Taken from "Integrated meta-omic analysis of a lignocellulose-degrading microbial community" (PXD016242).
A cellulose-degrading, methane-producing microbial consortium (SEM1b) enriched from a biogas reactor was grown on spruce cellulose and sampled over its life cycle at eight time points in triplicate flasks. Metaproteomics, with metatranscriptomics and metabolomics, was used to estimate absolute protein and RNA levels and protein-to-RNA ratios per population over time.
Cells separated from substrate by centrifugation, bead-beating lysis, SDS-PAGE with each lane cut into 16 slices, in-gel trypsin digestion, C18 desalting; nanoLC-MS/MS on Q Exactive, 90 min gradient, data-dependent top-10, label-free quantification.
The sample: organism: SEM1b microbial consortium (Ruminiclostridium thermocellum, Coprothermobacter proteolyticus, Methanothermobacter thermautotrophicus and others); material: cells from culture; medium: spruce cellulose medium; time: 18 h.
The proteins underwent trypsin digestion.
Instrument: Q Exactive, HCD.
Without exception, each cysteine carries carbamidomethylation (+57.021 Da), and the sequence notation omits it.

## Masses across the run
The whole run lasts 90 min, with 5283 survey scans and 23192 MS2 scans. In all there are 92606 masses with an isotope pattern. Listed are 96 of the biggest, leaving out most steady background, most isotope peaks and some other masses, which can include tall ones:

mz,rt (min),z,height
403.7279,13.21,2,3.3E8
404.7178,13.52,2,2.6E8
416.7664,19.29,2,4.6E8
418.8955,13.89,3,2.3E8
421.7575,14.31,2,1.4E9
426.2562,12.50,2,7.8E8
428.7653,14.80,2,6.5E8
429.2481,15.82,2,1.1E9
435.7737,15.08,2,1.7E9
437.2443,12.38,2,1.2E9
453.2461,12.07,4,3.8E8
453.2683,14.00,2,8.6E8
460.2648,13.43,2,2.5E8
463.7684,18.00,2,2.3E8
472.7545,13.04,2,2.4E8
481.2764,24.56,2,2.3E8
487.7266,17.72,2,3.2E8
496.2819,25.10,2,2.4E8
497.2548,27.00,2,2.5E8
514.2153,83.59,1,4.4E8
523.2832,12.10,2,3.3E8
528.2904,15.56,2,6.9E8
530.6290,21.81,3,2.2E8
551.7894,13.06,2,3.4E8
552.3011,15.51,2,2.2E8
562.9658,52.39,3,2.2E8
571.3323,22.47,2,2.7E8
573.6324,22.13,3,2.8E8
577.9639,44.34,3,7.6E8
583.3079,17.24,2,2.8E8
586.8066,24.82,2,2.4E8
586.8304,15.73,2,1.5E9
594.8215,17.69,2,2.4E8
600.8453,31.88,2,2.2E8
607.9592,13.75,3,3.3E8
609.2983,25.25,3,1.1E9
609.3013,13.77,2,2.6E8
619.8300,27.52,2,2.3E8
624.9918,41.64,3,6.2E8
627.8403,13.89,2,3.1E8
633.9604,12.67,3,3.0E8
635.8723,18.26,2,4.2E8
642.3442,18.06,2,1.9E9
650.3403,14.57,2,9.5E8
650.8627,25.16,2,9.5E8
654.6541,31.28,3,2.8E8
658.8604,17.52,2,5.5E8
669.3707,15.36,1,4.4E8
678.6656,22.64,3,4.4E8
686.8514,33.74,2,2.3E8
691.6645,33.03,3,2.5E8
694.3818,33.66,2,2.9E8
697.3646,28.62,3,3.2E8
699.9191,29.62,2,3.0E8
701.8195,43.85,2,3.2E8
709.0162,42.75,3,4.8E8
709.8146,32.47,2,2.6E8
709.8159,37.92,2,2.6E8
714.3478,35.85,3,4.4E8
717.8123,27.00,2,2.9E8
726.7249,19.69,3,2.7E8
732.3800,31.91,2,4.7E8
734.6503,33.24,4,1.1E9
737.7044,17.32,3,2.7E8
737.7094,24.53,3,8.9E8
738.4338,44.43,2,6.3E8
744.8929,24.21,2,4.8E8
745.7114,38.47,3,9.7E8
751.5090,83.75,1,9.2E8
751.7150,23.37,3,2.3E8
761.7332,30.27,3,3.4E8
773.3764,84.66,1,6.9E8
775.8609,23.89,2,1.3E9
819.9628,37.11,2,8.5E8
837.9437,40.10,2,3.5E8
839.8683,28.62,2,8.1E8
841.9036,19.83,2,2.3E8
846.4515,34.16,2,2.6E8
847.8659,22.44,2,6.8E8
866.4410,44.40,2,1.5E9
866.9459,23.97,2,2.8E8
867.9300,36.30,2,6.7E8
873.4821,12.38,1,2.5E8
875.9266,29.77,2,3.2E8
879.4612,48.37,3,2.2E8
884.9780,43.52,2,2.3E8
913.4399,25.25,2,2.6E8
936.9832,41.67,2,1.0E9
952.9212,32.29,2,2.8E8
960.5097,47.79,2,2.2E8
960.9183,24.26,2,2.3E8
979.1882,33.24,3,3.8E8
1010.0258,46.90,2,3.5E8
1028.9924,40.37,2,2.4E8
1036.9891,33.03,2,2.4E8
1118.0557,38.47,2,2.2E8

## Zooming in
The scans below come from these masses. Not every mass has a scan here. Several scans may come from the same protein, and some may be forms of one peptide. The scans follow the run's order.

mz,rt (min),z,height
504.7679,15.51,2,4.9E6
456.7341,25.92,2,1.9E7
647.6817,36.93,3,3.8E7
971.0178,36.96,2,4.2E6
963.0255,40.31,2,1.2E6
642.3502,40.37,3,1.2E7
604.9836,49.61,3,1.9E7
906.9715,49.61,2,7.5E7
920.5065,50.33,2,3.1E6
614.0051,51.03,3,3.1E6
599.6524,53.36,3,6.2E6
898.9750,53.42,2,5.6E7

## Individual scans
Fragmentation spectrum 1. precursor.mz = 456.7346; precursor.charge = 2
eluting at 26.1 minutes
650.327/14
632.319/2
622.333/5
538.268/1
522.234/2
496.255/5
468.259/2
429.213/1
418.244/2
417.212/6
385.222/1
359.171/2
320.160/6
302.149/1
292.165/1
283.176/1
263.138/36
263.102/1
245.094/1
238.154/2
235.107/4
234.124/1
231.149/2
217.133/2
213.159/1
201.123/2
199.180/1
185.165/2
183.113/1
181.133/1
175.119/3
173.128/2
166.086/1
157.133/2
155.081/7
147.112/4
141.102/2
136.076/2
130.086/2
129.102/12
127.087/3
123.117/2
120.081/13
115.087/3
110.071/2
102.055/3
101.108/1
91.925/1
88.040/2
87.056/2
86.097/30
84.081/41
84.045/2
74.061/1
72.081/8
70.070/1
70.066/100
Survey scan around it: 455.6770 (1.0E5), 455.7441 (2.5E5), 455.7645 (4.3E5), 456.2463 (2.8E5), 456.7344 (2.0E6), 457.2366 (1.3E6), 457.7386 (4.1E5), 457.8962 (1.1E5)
Best candidate: KYGFPGPF
Reliability: secure, 98%
From: Fe-S oxidoreductase (COPRO5265_1239, B5Y9U8, Coprothermobacter proteolyticus)
Labelled peaks: 166.09 is y1, 263.14 is y2, 320.16 is y3, 417.21 is y4, 292.17 is b2, 496.26 is b4, 650.33 is b6, 302.15 is y3-H2O, 632.32 is b6-H2O, 101.11 is a1, 468.26 is a4, 622.33 is a6, 127.09 is PG-CO internal, 155.08 is PG internal, 359.17 is GFPG internal, 70.07 is imm. P, 84.08 is imm. K-NH3, 120.08 is imm. F, 136.08 is imm. Y

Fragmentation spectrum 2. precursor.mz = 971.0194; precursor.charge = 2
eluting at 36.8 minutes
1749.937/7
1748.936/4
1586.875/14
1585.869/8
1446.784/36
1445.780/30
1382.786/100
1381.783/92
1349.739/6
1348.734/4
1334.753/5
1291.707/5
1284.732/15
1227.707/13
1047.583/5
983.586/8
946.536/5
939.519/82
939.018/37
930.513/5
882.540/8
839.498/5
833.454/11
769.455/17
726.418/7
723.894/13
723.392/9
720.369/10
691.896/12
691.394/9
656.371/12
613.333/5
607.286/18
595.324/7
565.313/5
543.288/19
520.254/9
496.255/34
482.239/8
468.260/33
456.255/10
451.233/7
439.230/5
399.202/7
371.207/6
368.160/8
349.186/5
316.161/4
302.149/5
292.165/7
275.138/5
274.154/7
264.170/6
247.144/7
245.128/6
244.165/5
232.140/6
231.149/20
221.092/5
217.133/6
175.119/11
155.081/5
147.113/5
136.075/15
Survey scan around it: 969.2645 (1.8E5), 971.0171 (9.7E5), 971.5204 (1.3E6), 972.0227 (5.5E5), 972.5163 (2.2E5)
Against scan 1, this peptide measures about 1028.57 Da heavier. Shared peaks include scan 1's b2 and b4. Moved by the same mass: that scan's y2 to 1291.71 (y11 here), y3 to 1348.73 (y12 here), y4 to 1445.78 (y13 here).
Best candidate: KYGFPGPFTILISPTM(+15.99)R
Reliability: secure, 99%
From: Fe-S oxidoreductase (COPRO5265_1239, B5Y9U8, Coprothermobacter proteolyticus)
Labelled peaks: 175.12 is y1, 520.25 is y4, 607.29 is y5, 720.37 is y6, 833.45 is y7, 946.54 is y8, 1047.58 is y9, 1291.71 is y11, 1348.73 is y12, 1445.78 is y13, 723.39 is y13++, 292.17 is b2, 349.19 is b3, 496.26 is b4, 1334.75 is b12, 456.26 is y4-CH4SO, 543.29 is y5-CH4SO, 656.37 is y6-CH4SO, 769.46 is y7-CH4SO, 882.54 is y8-CH4SO, 983.59 is y9-CH4SO, 1227.71 is y11-CH4SO, 1284.73 is y12-CH4SO, 1381.78 is y13-CH4SO, 691.39 is y13-CH4SO++, 1585.87 is y15-CH4SO, 1748.94 is y16-CH4SO, 274.15 is b2-H2O, 275.14 is b2-NH3, 264.17 is a2, 468.26 is a4, 939.02 is prec-CH4SO++, 302.15 is GFP internal, 368.16 is YGF internal, 399.20 is FPGP internal, 613.33 is PGPFTI internal, 136.08 is imm. Y, 691.90 is y13-CH4SO++ 13C, 723.89 is y13++ 13C, 939.52 is prec-CH4SO++ 13C, 1349.74 is y12 13C, 1382.79 is y13-CH4SO 13C, 1446.78 is y13 13C, 1586.88 is y15-CH4SO 13C, 1749.94 is y16-CH4SO 13C

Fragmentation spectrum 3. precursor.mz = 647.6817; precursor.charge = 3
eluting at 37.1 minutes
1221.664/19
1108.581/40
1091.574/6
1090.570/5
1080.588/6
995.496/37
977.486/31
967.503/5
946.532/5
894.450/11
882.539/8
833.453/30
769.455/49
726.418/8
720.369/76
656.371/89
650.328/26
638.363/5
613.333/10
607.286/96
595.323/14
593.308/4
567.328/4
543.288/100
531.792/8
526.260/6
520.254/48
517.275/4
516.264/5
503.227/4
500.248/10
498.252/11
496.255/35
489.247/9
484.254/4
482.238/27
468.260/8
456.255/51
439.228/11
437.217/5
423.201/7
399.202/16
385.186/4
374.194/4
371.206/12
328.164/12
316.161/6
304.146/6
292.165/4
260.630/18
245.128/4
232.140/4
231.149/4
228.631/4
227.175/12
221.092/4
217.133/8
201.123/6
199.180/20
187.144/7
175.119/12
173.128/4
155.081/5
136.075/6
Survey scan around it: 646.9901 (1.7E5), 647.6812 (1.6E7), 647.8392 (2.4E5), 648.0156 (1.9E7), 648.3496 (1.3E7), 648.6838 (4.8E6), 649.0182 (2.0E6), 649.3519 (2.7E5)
The same neutral mass as scan 2, at another charge and at about the same time. Recurring here: scan 2's b2, b4, y1, y4, y5, y6, y7 and y8.
Best candidate: KYGFPGPFTILISPTM(+15.99)R
Reliability: secure, 99%
From: Fe-S oxidoreductase (COPRO5265_1239, B5Y9U8, Coprothermobacter proteolyticus)
Labelled peaks: 175.12 is y1, 423.20 is y3, 520.25 is y4, 260.63 is y4++, 607.29 is y5, 304.15 is y5++, 720.37 is y6, 833.45 is y7, 946.53 is y8, 292.17 is b2, 496.26 is b4, 593.31 is b5, 650.33 is b6, 374.19 is b7++, 894.45 is b8, 995.50 is b9, 498.25 is b9++, 1108.58 is b10, 1221.66 is b11, 456.26 is y4-CH4SO, 503.23 is y4-NH3, 228.63 is y4-CH4SO++, 543.29 is y5-CH4SO, 656.37 is y6-CH4SO, 769.46 is y7-CH4SO, 882.54 is y8-CH4SO, 977.49 is b9-H2O, 489.25 is b9-H2O++, 1090.57 is b10-H2O, 468.26 is a4, 967.50 is a9, 1080.59 is a10, 155.08 is PG internal, 173.13 is IS-CO internal, 199.18 is IL-CO internal, 201.12 is IS internal, 217.13 is FP-CO internal, 221.09 is YG internal, 227.18 is IL internal, 245.13 is FP internal, 399.20 is FPGP internal, 500.25 is PGPFT internal, 613.33 is PGPFTI internal, 136.08 is imm. Y, 1091.57 is b10-H2O 13C

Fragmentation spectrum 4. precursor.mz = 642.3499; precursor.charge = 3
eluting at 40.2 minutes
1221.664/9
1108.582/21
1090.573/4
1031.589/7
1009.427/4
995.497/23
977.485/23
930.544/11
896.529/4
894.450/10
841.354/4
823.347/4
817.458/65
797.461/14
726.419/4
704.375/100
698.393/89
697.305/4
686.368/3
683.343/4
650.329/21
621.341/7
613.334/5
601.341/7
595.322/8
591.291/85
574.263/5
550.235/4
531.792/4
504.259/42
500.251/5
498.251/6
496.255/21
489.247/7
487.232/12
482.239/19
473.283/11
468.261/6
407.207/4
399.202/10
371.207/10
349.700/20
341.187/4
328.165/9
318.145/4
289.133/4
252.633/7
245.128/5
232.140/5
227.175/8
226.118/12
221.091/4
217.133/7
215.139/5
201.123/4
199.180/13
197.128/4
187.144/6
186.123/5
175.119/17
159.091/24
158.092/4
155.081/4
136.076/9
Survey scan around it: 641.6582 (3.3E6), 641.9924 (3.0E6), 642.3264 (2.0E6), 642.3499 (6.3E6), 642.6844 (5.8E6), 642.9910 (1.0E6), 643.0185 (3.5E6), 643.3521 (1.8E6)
Against scan 3, this peptide measures about 16.00 Da lighter. The peaks in common include scan 3's b4, b6, b8, b9, b9++, b10, b11 and y1. Shifted by that mass, divided by the ion's charge: scan 3's y3 to 407.21, y4 to 504.26, y4++ to 252.63, y5 to 591.29, y6 to 704.38.
Best candidate: KYGFPGPFTILISPTMR
Reliability: secure, 99%
From: Fe-S oxidoreductase (COPRO5265_1239, B5Y9U8, Coprothermobacter proteolyticus)
Labelled peaks: 175.12 is y1, 407.21 is y3, 504.26 is y4, 252.63 is y4++, 591.29 is y5, 704.38 is y6, 817.46 is y7, 930.54 is y8, 1031.59 is y9, 496.26 is b4, 650.33 is b6, 894.45 is b8, 995.50 is b9, 498.25 is b9++, 1108.58 is b10, 1221.66 is b11, 158.09 is y1-NH3, 289.13 is y2-NH3, 487.23 is y4-NH3, 574.26 is y5-NH3, 686.37 is y6-H2O, 977.49 is b9-H2O, 489.25 is b9-H2O++, 1090.57 is b10-H2O, 468.26 is a4, 155.08 is PG internal, 187.14 is TI-CO internal, 197.13 is TI-H2O internal, 199.18 is IL-CO internal, 201.12 is IS internal, 215.14 is TI internal, 217.13 is FP-CO internal, 221.09 is YG internal, 227.18 is IL internal, 245.13 is FP internal, 399.20 is FPGP internal, 500.25 is PGPFT internal, 613.33 is PGPFTI internal, 136.08 is imm. Y
Looks chimeric with: AAM(+15.99)M(+15.99)LFGSWVVPQIQGR, charge 3, m/z 641.66; its peaks: 232.14 is y2, 473.28 is y4, 550.24 is b5, 601.34 is y5, 697.31 is b6, 698.39 is y6, 797.46 is y7, 841.35 is b8, 896.53 is y8

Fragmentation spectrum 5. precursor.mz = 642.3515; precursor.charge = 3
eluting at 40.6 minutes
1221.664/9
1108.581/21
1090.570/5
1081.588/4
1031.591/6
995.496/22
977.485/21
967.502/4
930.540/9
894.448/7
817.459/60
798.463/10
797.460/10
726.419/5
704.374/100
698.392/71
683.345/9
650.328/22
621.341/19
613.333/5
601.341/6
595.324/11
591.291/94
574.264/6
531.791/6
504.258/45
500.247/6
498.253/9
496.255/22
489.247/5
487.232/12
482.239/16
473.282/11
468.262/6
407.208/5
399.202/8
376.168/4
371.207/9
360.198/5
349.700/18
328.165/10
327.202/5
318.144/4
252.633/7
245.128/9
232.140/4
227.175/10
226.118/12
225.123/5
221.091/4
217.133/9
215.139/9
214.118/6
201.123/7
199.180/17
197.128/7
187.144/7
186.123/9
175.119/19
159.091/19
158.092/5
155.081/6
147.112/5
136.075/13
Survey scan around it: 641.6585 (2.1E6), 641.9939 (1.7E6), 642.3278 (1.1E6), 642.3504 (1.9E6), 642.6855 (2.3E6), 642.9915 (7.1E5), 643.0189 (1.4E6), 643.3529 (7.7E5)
The same precursor as scan 4 and at about the same time. The peaks in common include scan 4's y3, y4, y4++, y5, y6, y7, y8 and y9.
Best candidate: KYGFPGPFTILISPTMR
Reliability: secure, 99%
From: Fe-S oxidoreductase (COPRO5265_1239, B5Y9U8, Coprothermobacter proteolyticus)
Labelled peaks: 175.12 is y1, 407.21 is y3, 504.26 is y4, 252.63 is y4++, 591.29 is y5, 704.37 is y6, 817.46 is y7, 930.54 is y8, 1031.59 is y9, 496.26 is b4, 650.33 is b6, 894.45 is b8, 995.50 is b9, 498.25 is b9++, 1108.58 is b10, 1221.66 is b11, 158.09 is y1-NH3, 487.23 is y4-NH3, 574.26 is y5-NH3, 977.49 is b9-H2O, 489.25 is b9-H2O++, 1090.57 is b10-H2O, 468.26 is a4, 967.50 is a9, 155.08 is PG internal, 187.14 is TI-CO internal, 197.13 is TI-H2O internal, 199.18 is IL-CO internal, 201.12 is IS internal, 215.14 is TI internal, 217.13 is FP-CO internal, 221.09 is YG internal, 227.18 is IL internal, 245.13 is FP internal, 399.20 is FPGP internal, 500.25 is PGPFT internal, 613.33 is PGPFTI internal, 136.08 is imm. Y
Looks chimeric with: AAM(+15.99)M(+15.99)LFGSWVVPQIQGR, charge 3, m/z 641.66; its peaks: 232.14 is y2, 360.20 is y3, 473.28 is y4, 601.34 is y5, 698.39 is y6, 797.46 is y7

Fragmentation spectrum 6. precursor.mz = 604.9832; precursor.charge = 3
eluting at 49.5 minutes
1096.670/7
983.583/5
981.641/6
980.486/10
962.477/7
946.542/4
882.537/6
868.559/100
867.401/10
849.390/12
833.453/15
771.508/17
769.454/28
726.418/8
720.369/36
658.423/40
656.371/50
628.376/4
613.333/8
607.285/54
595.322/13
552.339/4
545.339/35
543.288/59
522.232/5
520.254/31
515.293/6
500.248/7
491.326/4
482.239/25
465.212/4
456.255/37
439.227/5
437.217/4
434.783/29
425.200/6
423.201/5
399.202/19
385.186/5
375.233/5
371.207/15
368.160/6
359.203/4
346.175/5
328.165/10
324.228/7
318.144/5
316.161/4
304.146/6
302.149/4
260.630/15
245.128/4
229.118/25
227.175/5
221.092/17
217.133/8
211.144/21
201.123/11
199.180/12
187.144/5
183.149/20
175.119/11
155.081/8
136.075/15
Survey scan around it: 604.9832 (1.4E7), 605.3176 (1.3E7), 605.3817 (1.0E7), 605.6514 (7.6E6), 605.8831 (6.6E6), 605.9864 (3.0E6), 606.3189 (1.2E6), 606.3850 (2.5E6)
Relative to scan 3, the neutral mass is about 128.10 Da lighter. Recurring here: scan 3's y3, y4, y4++, y5, y5++, y6, y7 and y8. Moved by the same mass: scan 3's b4 to 368.16 (b3 here), b5 to 465.21 (b4 here), b6 to 522.23 (b5 here), b9 to 867.40 (b8 here), b10 to 980.49 (b9 here).
Best candidate: YGFPGPFTILISPTM(+15.99)R
Reliability: secure, 99%
From: Fe-S oxidoreductase (COPRO5265_1239, B5Y9U8, Coprothermobacter proteolyticus)
Labelled peaks: 175.12 is y1, 423.20 is y3, 520.25 is y4, 260.63 is y4++, 607.29 is y5, 304.15 is y5++, 720.37 is y6, 833.45 is y7, 946.54 is y8, 221.09 is b2, 368.16 is b3, 465.21 is b4, 522.23 is b5, 867.40 is b8, 980.49 is b9, 359.20 is y3-CH4SO, 456.26 is y4-CH4SO, 543.29 is y5-CH4SO, 656.37 is y6-CH4SO, 769.45 is y7-CH4SO, 882.54 is y8-CH4SO, 983.58 is y9-CH4SO, 515.29 is y9-H2O++, 849.39 is b8-H2O, 962.48 is b9-H2O, 437.22 is a4, 302.15 is GFP internal, 328.17 is PFT-H2O internal, 346.18 is PFT internal, 399.20 is FPGP internal, 500.25 is PGPFT internal, 613.33 is PGPFTI internal, 136.08 is imm. Y
Looks chimeric with: IDIPLIGIISR, charge 2, m/z 605.38; its peaks: 229.12 is b2, 375.23 is y3, 545.34 is y5, 552.34 is b5, 658.42 is y6, 771.51 is y7, 868.56 is y8, 981.64 is y9, 1096.67 is y10

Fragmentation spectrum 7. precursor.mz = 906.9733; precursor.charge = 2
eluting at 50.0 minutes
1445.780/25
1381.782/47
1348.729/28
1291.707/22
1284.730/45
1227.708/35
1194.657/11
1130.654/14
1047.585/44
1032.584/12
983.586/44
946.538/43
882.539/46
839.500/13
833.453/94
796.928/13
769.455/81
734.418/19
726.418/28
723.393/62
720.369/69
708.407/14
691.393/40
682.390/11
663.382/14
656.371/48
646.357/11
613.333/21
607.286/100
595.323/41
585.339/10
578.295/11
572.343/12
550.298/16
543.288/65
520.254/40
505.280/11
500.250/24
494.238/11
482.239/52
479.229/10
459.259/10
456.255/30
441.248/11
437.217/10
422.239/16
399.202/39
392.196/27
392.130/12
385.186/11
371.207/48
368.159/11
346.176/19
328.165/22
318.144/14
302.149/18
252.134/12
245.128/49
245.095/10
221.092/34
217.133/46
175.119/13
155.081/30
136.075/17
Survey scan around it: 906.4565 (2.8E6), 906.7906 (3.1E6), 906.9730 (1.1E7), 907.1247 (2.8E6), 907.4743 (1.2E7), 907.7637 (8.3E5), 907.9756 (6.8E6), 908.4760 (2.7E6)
Same neutral mass as scan 6, at another charge and at about the same time. Shared peaks include scan 6's b2, b3, y1, y4, y5, y6, y7 and y8.
Best candidate: YGFPGPFTILISPTM(+15.99)R
Reliability: secure, 99%
From: Fe-S oxidoreductase (COPRO5265_1239, B5Y9U8, Coprothermobacter proteolyticus)
Labelled peaks: 175.12 is y1, 520.25 is y4, 607.29 is y5, 720.37 is y6, 833.45 is y7, 946.54 is y8, 1047.59 is y9, 1194.66 is y10, 1291.71 is y11, 646.36 is y11++, 1348.73 is y12, 1445.78 is y13, 723.39 is y13++, 796.93 is y14++, 221.09 is b2, 368.16 is b3, 456.26 is y4-CH4SO, 543.29 is y5-CH4SO, 656.37 is y6-CH4SO, 769.46 is y7-CH4SO, 882.54 is y8-CH4SO, 983.59 is y9-CH4SO, 1130.65 is y10-CH4SO, 1227.71 is y11-CH4SO, 1284.73 is y12-CH4SO, 1381.78 is y13-CH4SO, 691.39 is y13-CH4SO++, 252.13 is PGP internal, 302.15 is GFP internal, 328.17 is PFT-H2O internal, 346.18 is PFT internal, 399.20 is FPGP internal, 459.26 is PFTI internal, 500.25 is PGPFT internal, 572.34 is PFTIL internal, 613.33 is PGPFTI internal, 136.08 is imm. Y

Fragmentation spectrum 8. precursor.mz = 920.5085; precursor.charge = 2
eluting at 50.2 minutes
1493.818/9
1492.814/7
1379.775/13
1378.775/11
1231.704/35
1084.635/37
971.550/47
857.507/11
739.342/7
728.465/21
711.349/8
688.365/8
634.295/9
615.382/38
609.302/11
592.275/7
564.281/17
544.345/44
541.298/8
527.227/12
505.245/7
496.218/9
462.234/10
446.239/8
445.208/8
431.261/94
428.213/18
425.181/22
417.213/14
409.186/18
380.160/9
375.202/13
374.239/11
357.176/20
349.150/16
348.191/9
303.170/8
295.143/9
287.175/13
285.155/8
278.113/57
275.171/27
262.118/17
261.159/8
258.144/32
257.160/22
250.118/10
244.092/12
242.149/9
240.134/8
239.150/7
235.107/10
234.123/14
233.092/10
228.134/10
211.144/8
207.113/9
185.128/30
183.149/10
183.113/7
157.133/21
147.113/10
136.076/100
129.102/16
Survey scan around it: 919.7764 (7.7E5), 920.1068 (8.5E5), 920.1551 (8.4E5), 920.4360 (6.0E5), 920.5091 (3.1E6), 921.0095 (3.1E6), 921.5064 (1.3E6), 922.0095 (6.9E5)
Best candidate: LAYNFFINQ(+0.98)LAIGVQK
Reliability: probable, 95%
From: Fe-S oxidoreductase (COPRO5265_1239, B5Y9U8, Coprothermobacter proteolyticus)
Labelled peaks: 147.11 is y1, 275.17 is y2, 374.24 is y3, 431.26 is y4, 544.35 is y5, 615.38 is y6, 728.47 is y7, 857.51 is y8, 971.55 is y9, 1084.64 is y10, 1231.70 is y11, 1378.78 is y12, 1492.81 is y13, 185.13 is b2, 348.19 is b3, 462.23 is b4, 609.30 is b5, 129.10 is y1-H2O, 257.16 is y2-H2O, 258.14 is y2-NH3, 445.21 is b4-NH3, 592.28 is b5-NH3, 739.34 is b6-NH3, 157.13 is a2, 207.11 is AY-CO internal, 228.13 is IN internal, 234.12 is NF-CO internal, 235.11 is AY internal, 242.15 is AIG internal, 244.09 is NQ(+0.98) internal, 250.12 is YN-CO internal, 261.16 is FI internal, 262.12 is NF internal, 278.11 is YN internal, 285.16 is GVQ internal, 295.14 is FF internal, 349.15 is AYN internal, 357.18 is INQ(+0.98) internal, 375.20 is FIN internal, 409.19 is NFF internal, 425.18 is YNF internal, 428.21 is NQ(+0.98)LA internal, 496.22 is AYNF internal, 136.08 is imm. Y, 1379.78 is y12 13C, 1493.82 is y13 13C

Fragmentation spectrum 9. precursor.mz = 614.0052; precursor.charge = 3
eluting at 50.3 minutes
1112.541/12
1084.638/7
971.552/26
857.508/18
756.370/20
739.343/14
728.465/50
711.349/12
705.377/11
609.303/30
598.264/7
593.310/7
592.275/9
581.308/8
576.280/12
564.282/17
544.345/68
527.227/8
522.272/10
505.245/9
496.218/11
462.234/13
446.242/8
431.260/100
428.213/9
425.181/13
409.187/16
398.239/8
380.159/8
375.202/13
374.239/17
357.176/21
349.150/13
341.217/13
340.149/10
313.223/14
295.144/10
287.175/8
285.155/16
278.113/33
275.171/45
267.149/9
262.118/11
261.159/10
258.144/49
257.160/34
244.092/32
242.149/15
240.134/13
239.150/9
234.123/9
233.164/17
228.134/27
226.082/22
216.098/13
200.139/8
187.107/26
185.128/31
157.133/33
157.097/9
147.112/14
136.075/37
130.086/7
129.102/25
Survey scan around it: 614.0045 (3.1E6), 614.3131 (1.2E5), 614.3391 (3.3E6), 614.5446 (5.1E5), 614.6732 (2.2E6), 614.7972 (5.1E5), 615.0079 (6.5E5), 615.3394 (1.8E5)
The same neutral mass as scan 8, in a different charge state and at about the same time. Recurring here: scan 8's y2, y3, y4, y5, y7, y8, y9 and y10.
Best candidate: LAYNFFINQ(+0.98)LAIGVQK
Reliability: probable, 95%
From: Fe-S oxidoreductase (COPRO5265_1239, B5Y9U8, Coprothermobacter proteolyticus)
Labelled peaks: 147.11 is y1, 275.17 is y2, 374.24 is y3, 431.26 is y4, 544.35 is y5, 728.47 is y7, 857.51 is y8, 971.55 is y9, 1084.64 is y10, 185.13 is b2, 462.23 is b4, 609.30 is b5, 756.37 is b6, 1112.54 is b9, 129.10 is y1-H2O, 130.09 is y1-NH3, 257.16 is y2-H2O, 258.14 is y2-NH3, 592.28 is b5-NH3, 739.34 is b6-NH3, 157.13 is a2, 581.31 is a5, 157.10 is GV internal, 200.14 is IN-CO internal, 216.10 is NQ(+0.98)-CO internal, 228.13 is IN internal, 233.16 is FI-CO internal, 234.12 is NF-CO internal, 242.15 is AIG internal, 244.09 is NQ(+0.98) internal, 261.16 is FI internal, 262.12 is NF internal, 267.15 is FF-CO internal, 278.11 is YN internal, 285.16 is GVQ internal, 295.14 is FF internal, 341.22 is AIGV internal, 349.15 is AYN internal, 357.18 is INQ(+0.98) internal, 375.20 is FIN internal, 398.24 is IGVQ internal, 409.19 is NFF internal, 425.18 is YNF internal, 428.21 is NQ(+0.98)LA internal, 496.22 is AYNF internal, 522.27 is NFFI internal, 136.08 is imm. Y

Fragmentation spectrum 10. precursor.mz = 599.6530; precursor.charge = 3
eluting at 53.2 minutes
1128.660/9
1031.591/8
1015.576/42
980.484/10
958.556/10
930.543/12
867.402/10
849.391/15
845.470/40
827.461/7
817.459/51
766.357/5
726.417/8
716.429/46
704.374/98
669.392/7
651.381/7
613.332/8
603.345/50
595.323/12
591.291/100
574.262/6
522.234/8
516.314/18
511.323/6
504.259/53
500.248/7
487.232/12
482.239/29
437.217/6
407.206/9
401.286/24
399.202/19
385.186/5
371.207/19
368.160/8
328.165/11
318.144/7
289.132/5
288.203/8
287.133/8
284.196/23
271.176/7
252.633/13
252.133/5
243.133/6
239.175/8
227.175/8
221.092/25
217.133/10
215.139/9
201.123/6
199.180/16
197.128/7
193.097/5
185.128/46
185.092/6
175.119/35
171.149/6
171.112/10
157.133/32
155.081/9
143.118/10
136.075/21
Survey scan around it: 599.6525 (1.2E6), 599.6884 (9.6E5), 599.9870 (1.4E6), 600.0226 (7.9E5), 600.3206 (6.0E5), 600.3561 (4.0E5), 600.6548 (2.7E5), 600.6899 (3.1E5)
Compared with scan 6, this peptide measures about 15.99 Da lighter. Recurring here: scan 6's b2, b3, b5, b8, b9 and y1. Shifted by that mass, divided by the ion's charge: scan 6's y3 to 407.21, y4 to 504.26, y4++ to 252.63, y5 to 591.29, y6 to 704.37.
Best candidate: YGFPGPFTILISPTMR
Reliability: secure, 99%
From: Fe-S oxidoreductase (COPRO5265_1239, B5Y9U8, Coprothermobacter proteolyticus)
Labelled peaks: 175.12 is y1, 407.21 is y3, 504.26 is y4, 252.63 is y4++, 591.29 is y5, 704.37 is y6, 817.46 is y7, 930.54 is y8, 1031.59 is y9, 221.09 is b2, 368.16 is b3, 522.23 is b5, 766.36 is b7, 867.40 is b8, 980.48 is b9, 289.13 is y2-NH3, 487.23 is y4-NH3, 574.26 is y5-NH3, 849.39 is b8-H2O, 193.10 is a2, 155.08 is PG internal, 185.09 is SP internal, 197.13 is TI-H2O internal, 199.18 is IL-CO internal, 201.12 is IS internal, 215.14 is TI internal, 227.18 is IL internal, 252.13 is PGP internal, 399.20 is FPGP internal, 500.25 is PGPFT internal, 613.33 is PGPFTI internal, 136.08 is imm. Y
Looks chimeric with: ALVVGTGAIGLELSDILR, charge 3, m/z 599.69; its peaks: 185.13 is b2, 284.20 is b3, 288.20 is y2, 401.29 is y3, 516.31 is y4, 603.35 is y5, 669.39 is b8, 716.43 is y6, 845.47 is y7, 958.56 is y8, 1015.58 is y9, 1128.66 is y10

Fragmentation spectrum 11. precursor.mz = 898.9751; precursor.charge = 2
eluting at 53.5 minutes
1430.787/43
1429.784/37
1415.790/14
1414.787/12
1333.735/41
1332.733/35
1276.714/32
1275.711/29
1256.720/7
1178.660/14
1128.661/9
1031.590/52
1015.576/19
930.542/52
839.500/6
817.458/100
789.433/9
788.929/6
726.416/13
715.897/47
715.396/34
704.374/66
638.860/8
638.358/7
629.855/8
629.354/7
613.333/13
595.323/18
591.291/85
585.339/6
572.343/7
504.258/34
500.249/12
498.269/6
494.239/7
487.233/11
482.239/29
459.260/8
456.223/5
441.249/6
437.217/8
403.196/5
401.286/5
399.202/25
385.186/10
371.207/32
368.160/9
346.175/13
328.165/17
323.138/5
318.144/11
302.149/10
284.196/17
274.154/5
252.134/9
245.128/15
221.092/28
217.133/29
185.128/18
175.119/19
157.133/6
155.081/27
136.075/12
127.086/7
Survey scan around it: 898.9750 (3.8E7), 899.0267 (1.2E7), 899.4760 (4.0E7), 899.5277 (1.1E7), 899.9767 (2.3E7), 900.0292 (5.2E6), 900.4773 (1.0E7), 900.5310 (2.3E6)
Same neutral mass as scan 10, at another charge and at about the same time. Shared peaks include that scan's b3, y1, y4, y5, y6, y7, y8 and y9.
Best candidate: YGFPGPFTILISPTMR
Reliability: secure, 99%
From: Fe-S oxidoreductase (COPRO5265_1239, B5Y9U8, Coprothermobacter proteolyticus)
Labelled peaks: 175.12 is y1, 504.26 is y4, 591.29 is y5, 704.37 is y6, 817.46 is y7, 930.54 is y8, 1031.59 is y9, 1178.66 is y10, 1275.71 is y11, 638.36 is y11++, 1332.73 is y12, 1429.78 is y13, 715.40 is y13++, 788.93 is y14++, 221.09 is b2, 368.16 is b3, 487.23 is y4-NH3, 629.35 is y11-H2O++, 127.09 is PG-CO internal, 155.08 is PG internal, 217.13 is FP-CO internal, 245.13 is FP internal, 252.13 is PGP internal, 302.15 is GFP internal, 328.17 is PFT-H2O internal, 346.18 is PFT internal, 399.20 is FPGP internal, 403.20 is GPFT internal, 459.26 is PFTI internal, 500.25 is PGPFT internal, 572.34 is PFTIL internal, 613.33 is PGPFTI internal, 136.08 is imm. Y, 629.86 is y11-H2O++ 13C, 638.86 is y11++ 13C, 715.90 is y13++ 13C, 789.43 is y14++ 13C, 1276.71 is y11 13C, 1333.74 is y12 13C, 1430.79 is y13 13C
Looks chimeric with: ALVVGTGAIGLELSDILR, charge 2, m/z 899.03; its peaks: 185.13 is b2, 284.20 is b3, 401.29 is y3, 839.50 is b10, 1015.58 is y9, 1128.66 is y10, 1256.72 is y12, 1414.79 is y14

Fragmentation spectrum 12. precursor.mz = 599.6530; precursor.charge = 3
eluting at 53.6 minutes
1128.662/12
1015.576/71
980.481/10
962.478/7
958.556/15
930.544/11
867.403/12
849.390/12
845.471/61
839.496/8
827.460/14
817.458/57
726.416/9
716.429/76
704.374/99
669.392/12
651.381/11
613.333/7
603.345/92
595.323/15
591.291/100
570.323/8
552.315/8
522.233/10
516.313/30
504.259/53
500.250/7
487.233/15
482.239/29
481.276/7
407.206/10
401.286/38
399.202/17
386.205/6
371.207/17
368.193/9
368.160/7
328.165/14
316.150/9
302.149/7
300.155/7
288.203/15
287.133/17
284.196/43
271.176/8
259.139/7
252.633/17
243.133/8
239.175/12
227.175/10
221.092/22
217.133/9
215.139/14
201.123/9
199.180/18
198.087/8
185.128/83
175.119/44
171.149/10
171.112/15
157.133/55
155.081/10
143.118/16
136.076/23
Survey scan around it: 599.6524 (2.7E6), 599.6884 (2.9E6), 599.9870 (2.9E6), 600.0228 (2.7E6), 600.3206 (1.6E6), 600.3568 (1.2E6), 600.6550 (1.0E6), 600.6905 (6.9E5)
Same precursor as scan 10 and at about the same time. The peaks in common include that scan's y1, y3, y4, y4++, y5, y6, y7 and y8.
Best candidate: YGFPGPFTILISPTMR
Reliability: secure, 99%
From: Fe-S oxidoreductase (COPRO5265_1239, B5Y9U8, Coprothermobacter proteolyticus)
Labelled peaks: 175.12 is y1, 407.21 is y3, 504.26 is y4, 252.63 is y4++, 591.29 is y5, 704.37 is y6, 817.46 is y7, 930.54 is y8, 221.09 is b2, 368.16 is b3, 522.23 is b5, 867.40 is b8, 980.48 is b9, 487.23 is y4-NH3, 849.39 is b8-H2O, 962.48 is b9-H2O, 302.15 is GFP internal, 399.20 is FPGP internal, 500.25 is PGPFT internal, 613.33 is PGPFTI internal, 136.08 is imm. Y
Looks chimeric with: ALVVGTGAIGLELSDILR, charge 3, m/z 599.69; its peaks: 185.13 is b2, 284.20 is b3, 288.20 is y2, 401.29 is y3, 516.31 is y4, 603.35 is y5, 669.39 is b8, 716.43 is y6, 839.50 is b10, 845.47 is y7, 958.56 is y8, 1015.58 is y9, 1128.66 is y10

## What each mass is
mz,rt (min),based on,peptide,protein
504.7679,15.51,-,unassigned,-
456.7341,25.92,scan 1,KYGFPGPF,Fe-S oxidoreductase (B5Y9U8)
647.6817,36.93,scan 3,KYGFPGPFTILISPTM(+15.99)R,Fe-S oxidoreductase (B5Y9U8)
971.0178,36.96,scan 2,KYGFPGPFTILISPTM(+15.99)R,Fe-S oxidoreductase (B5Y9U8)
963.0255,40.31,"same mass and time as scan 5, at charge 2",KYGFPGPFTILISPTMR,Fe-S oxidoreductase (B5Y9U8)
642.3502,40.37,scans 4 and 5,KYGFPGPFTILISPTMR,Fe-S oxidoreductase (B5Y9U8)
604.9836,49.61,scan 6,YGFPGPFTILISPTM(+15.99)R,Fe-S oxidoreductase (B5Y9U8)
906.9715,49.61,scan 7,YGFPGPFTILISPTM(+15.99)R,Fe-S oxidoreductase (B5Y9U8)
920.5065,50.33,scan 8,LAYNFFINQ(+0.98)LAIGVQK,Fe-S oxidoreductase (B5Y9U8)
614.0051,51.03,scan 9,LAYNFFINQ(+0.98)LAIGVQK,Fe-S oxidoreductase (B5Y9U8)
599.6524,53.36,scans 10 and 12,YGFPGPFTILISPTMR,Fe-S oxidoreductase (B5Y9U8)
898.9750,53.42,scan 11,YGFPGPFTILISPTMR,Fe-S oxidoreductase (B5Y9U8)

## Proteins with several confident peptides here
- Scans 1, 2, 3, 4, 5, 6, 7, 8, 9, 10, 11 and 12: 4 peptides of Fe-S oxidoreductase (COPRO5265_1239, B5Y9U8, Coprothermobacter proteolyticus). These scans cover residues 78-93 and 100-116 of its 477 residues.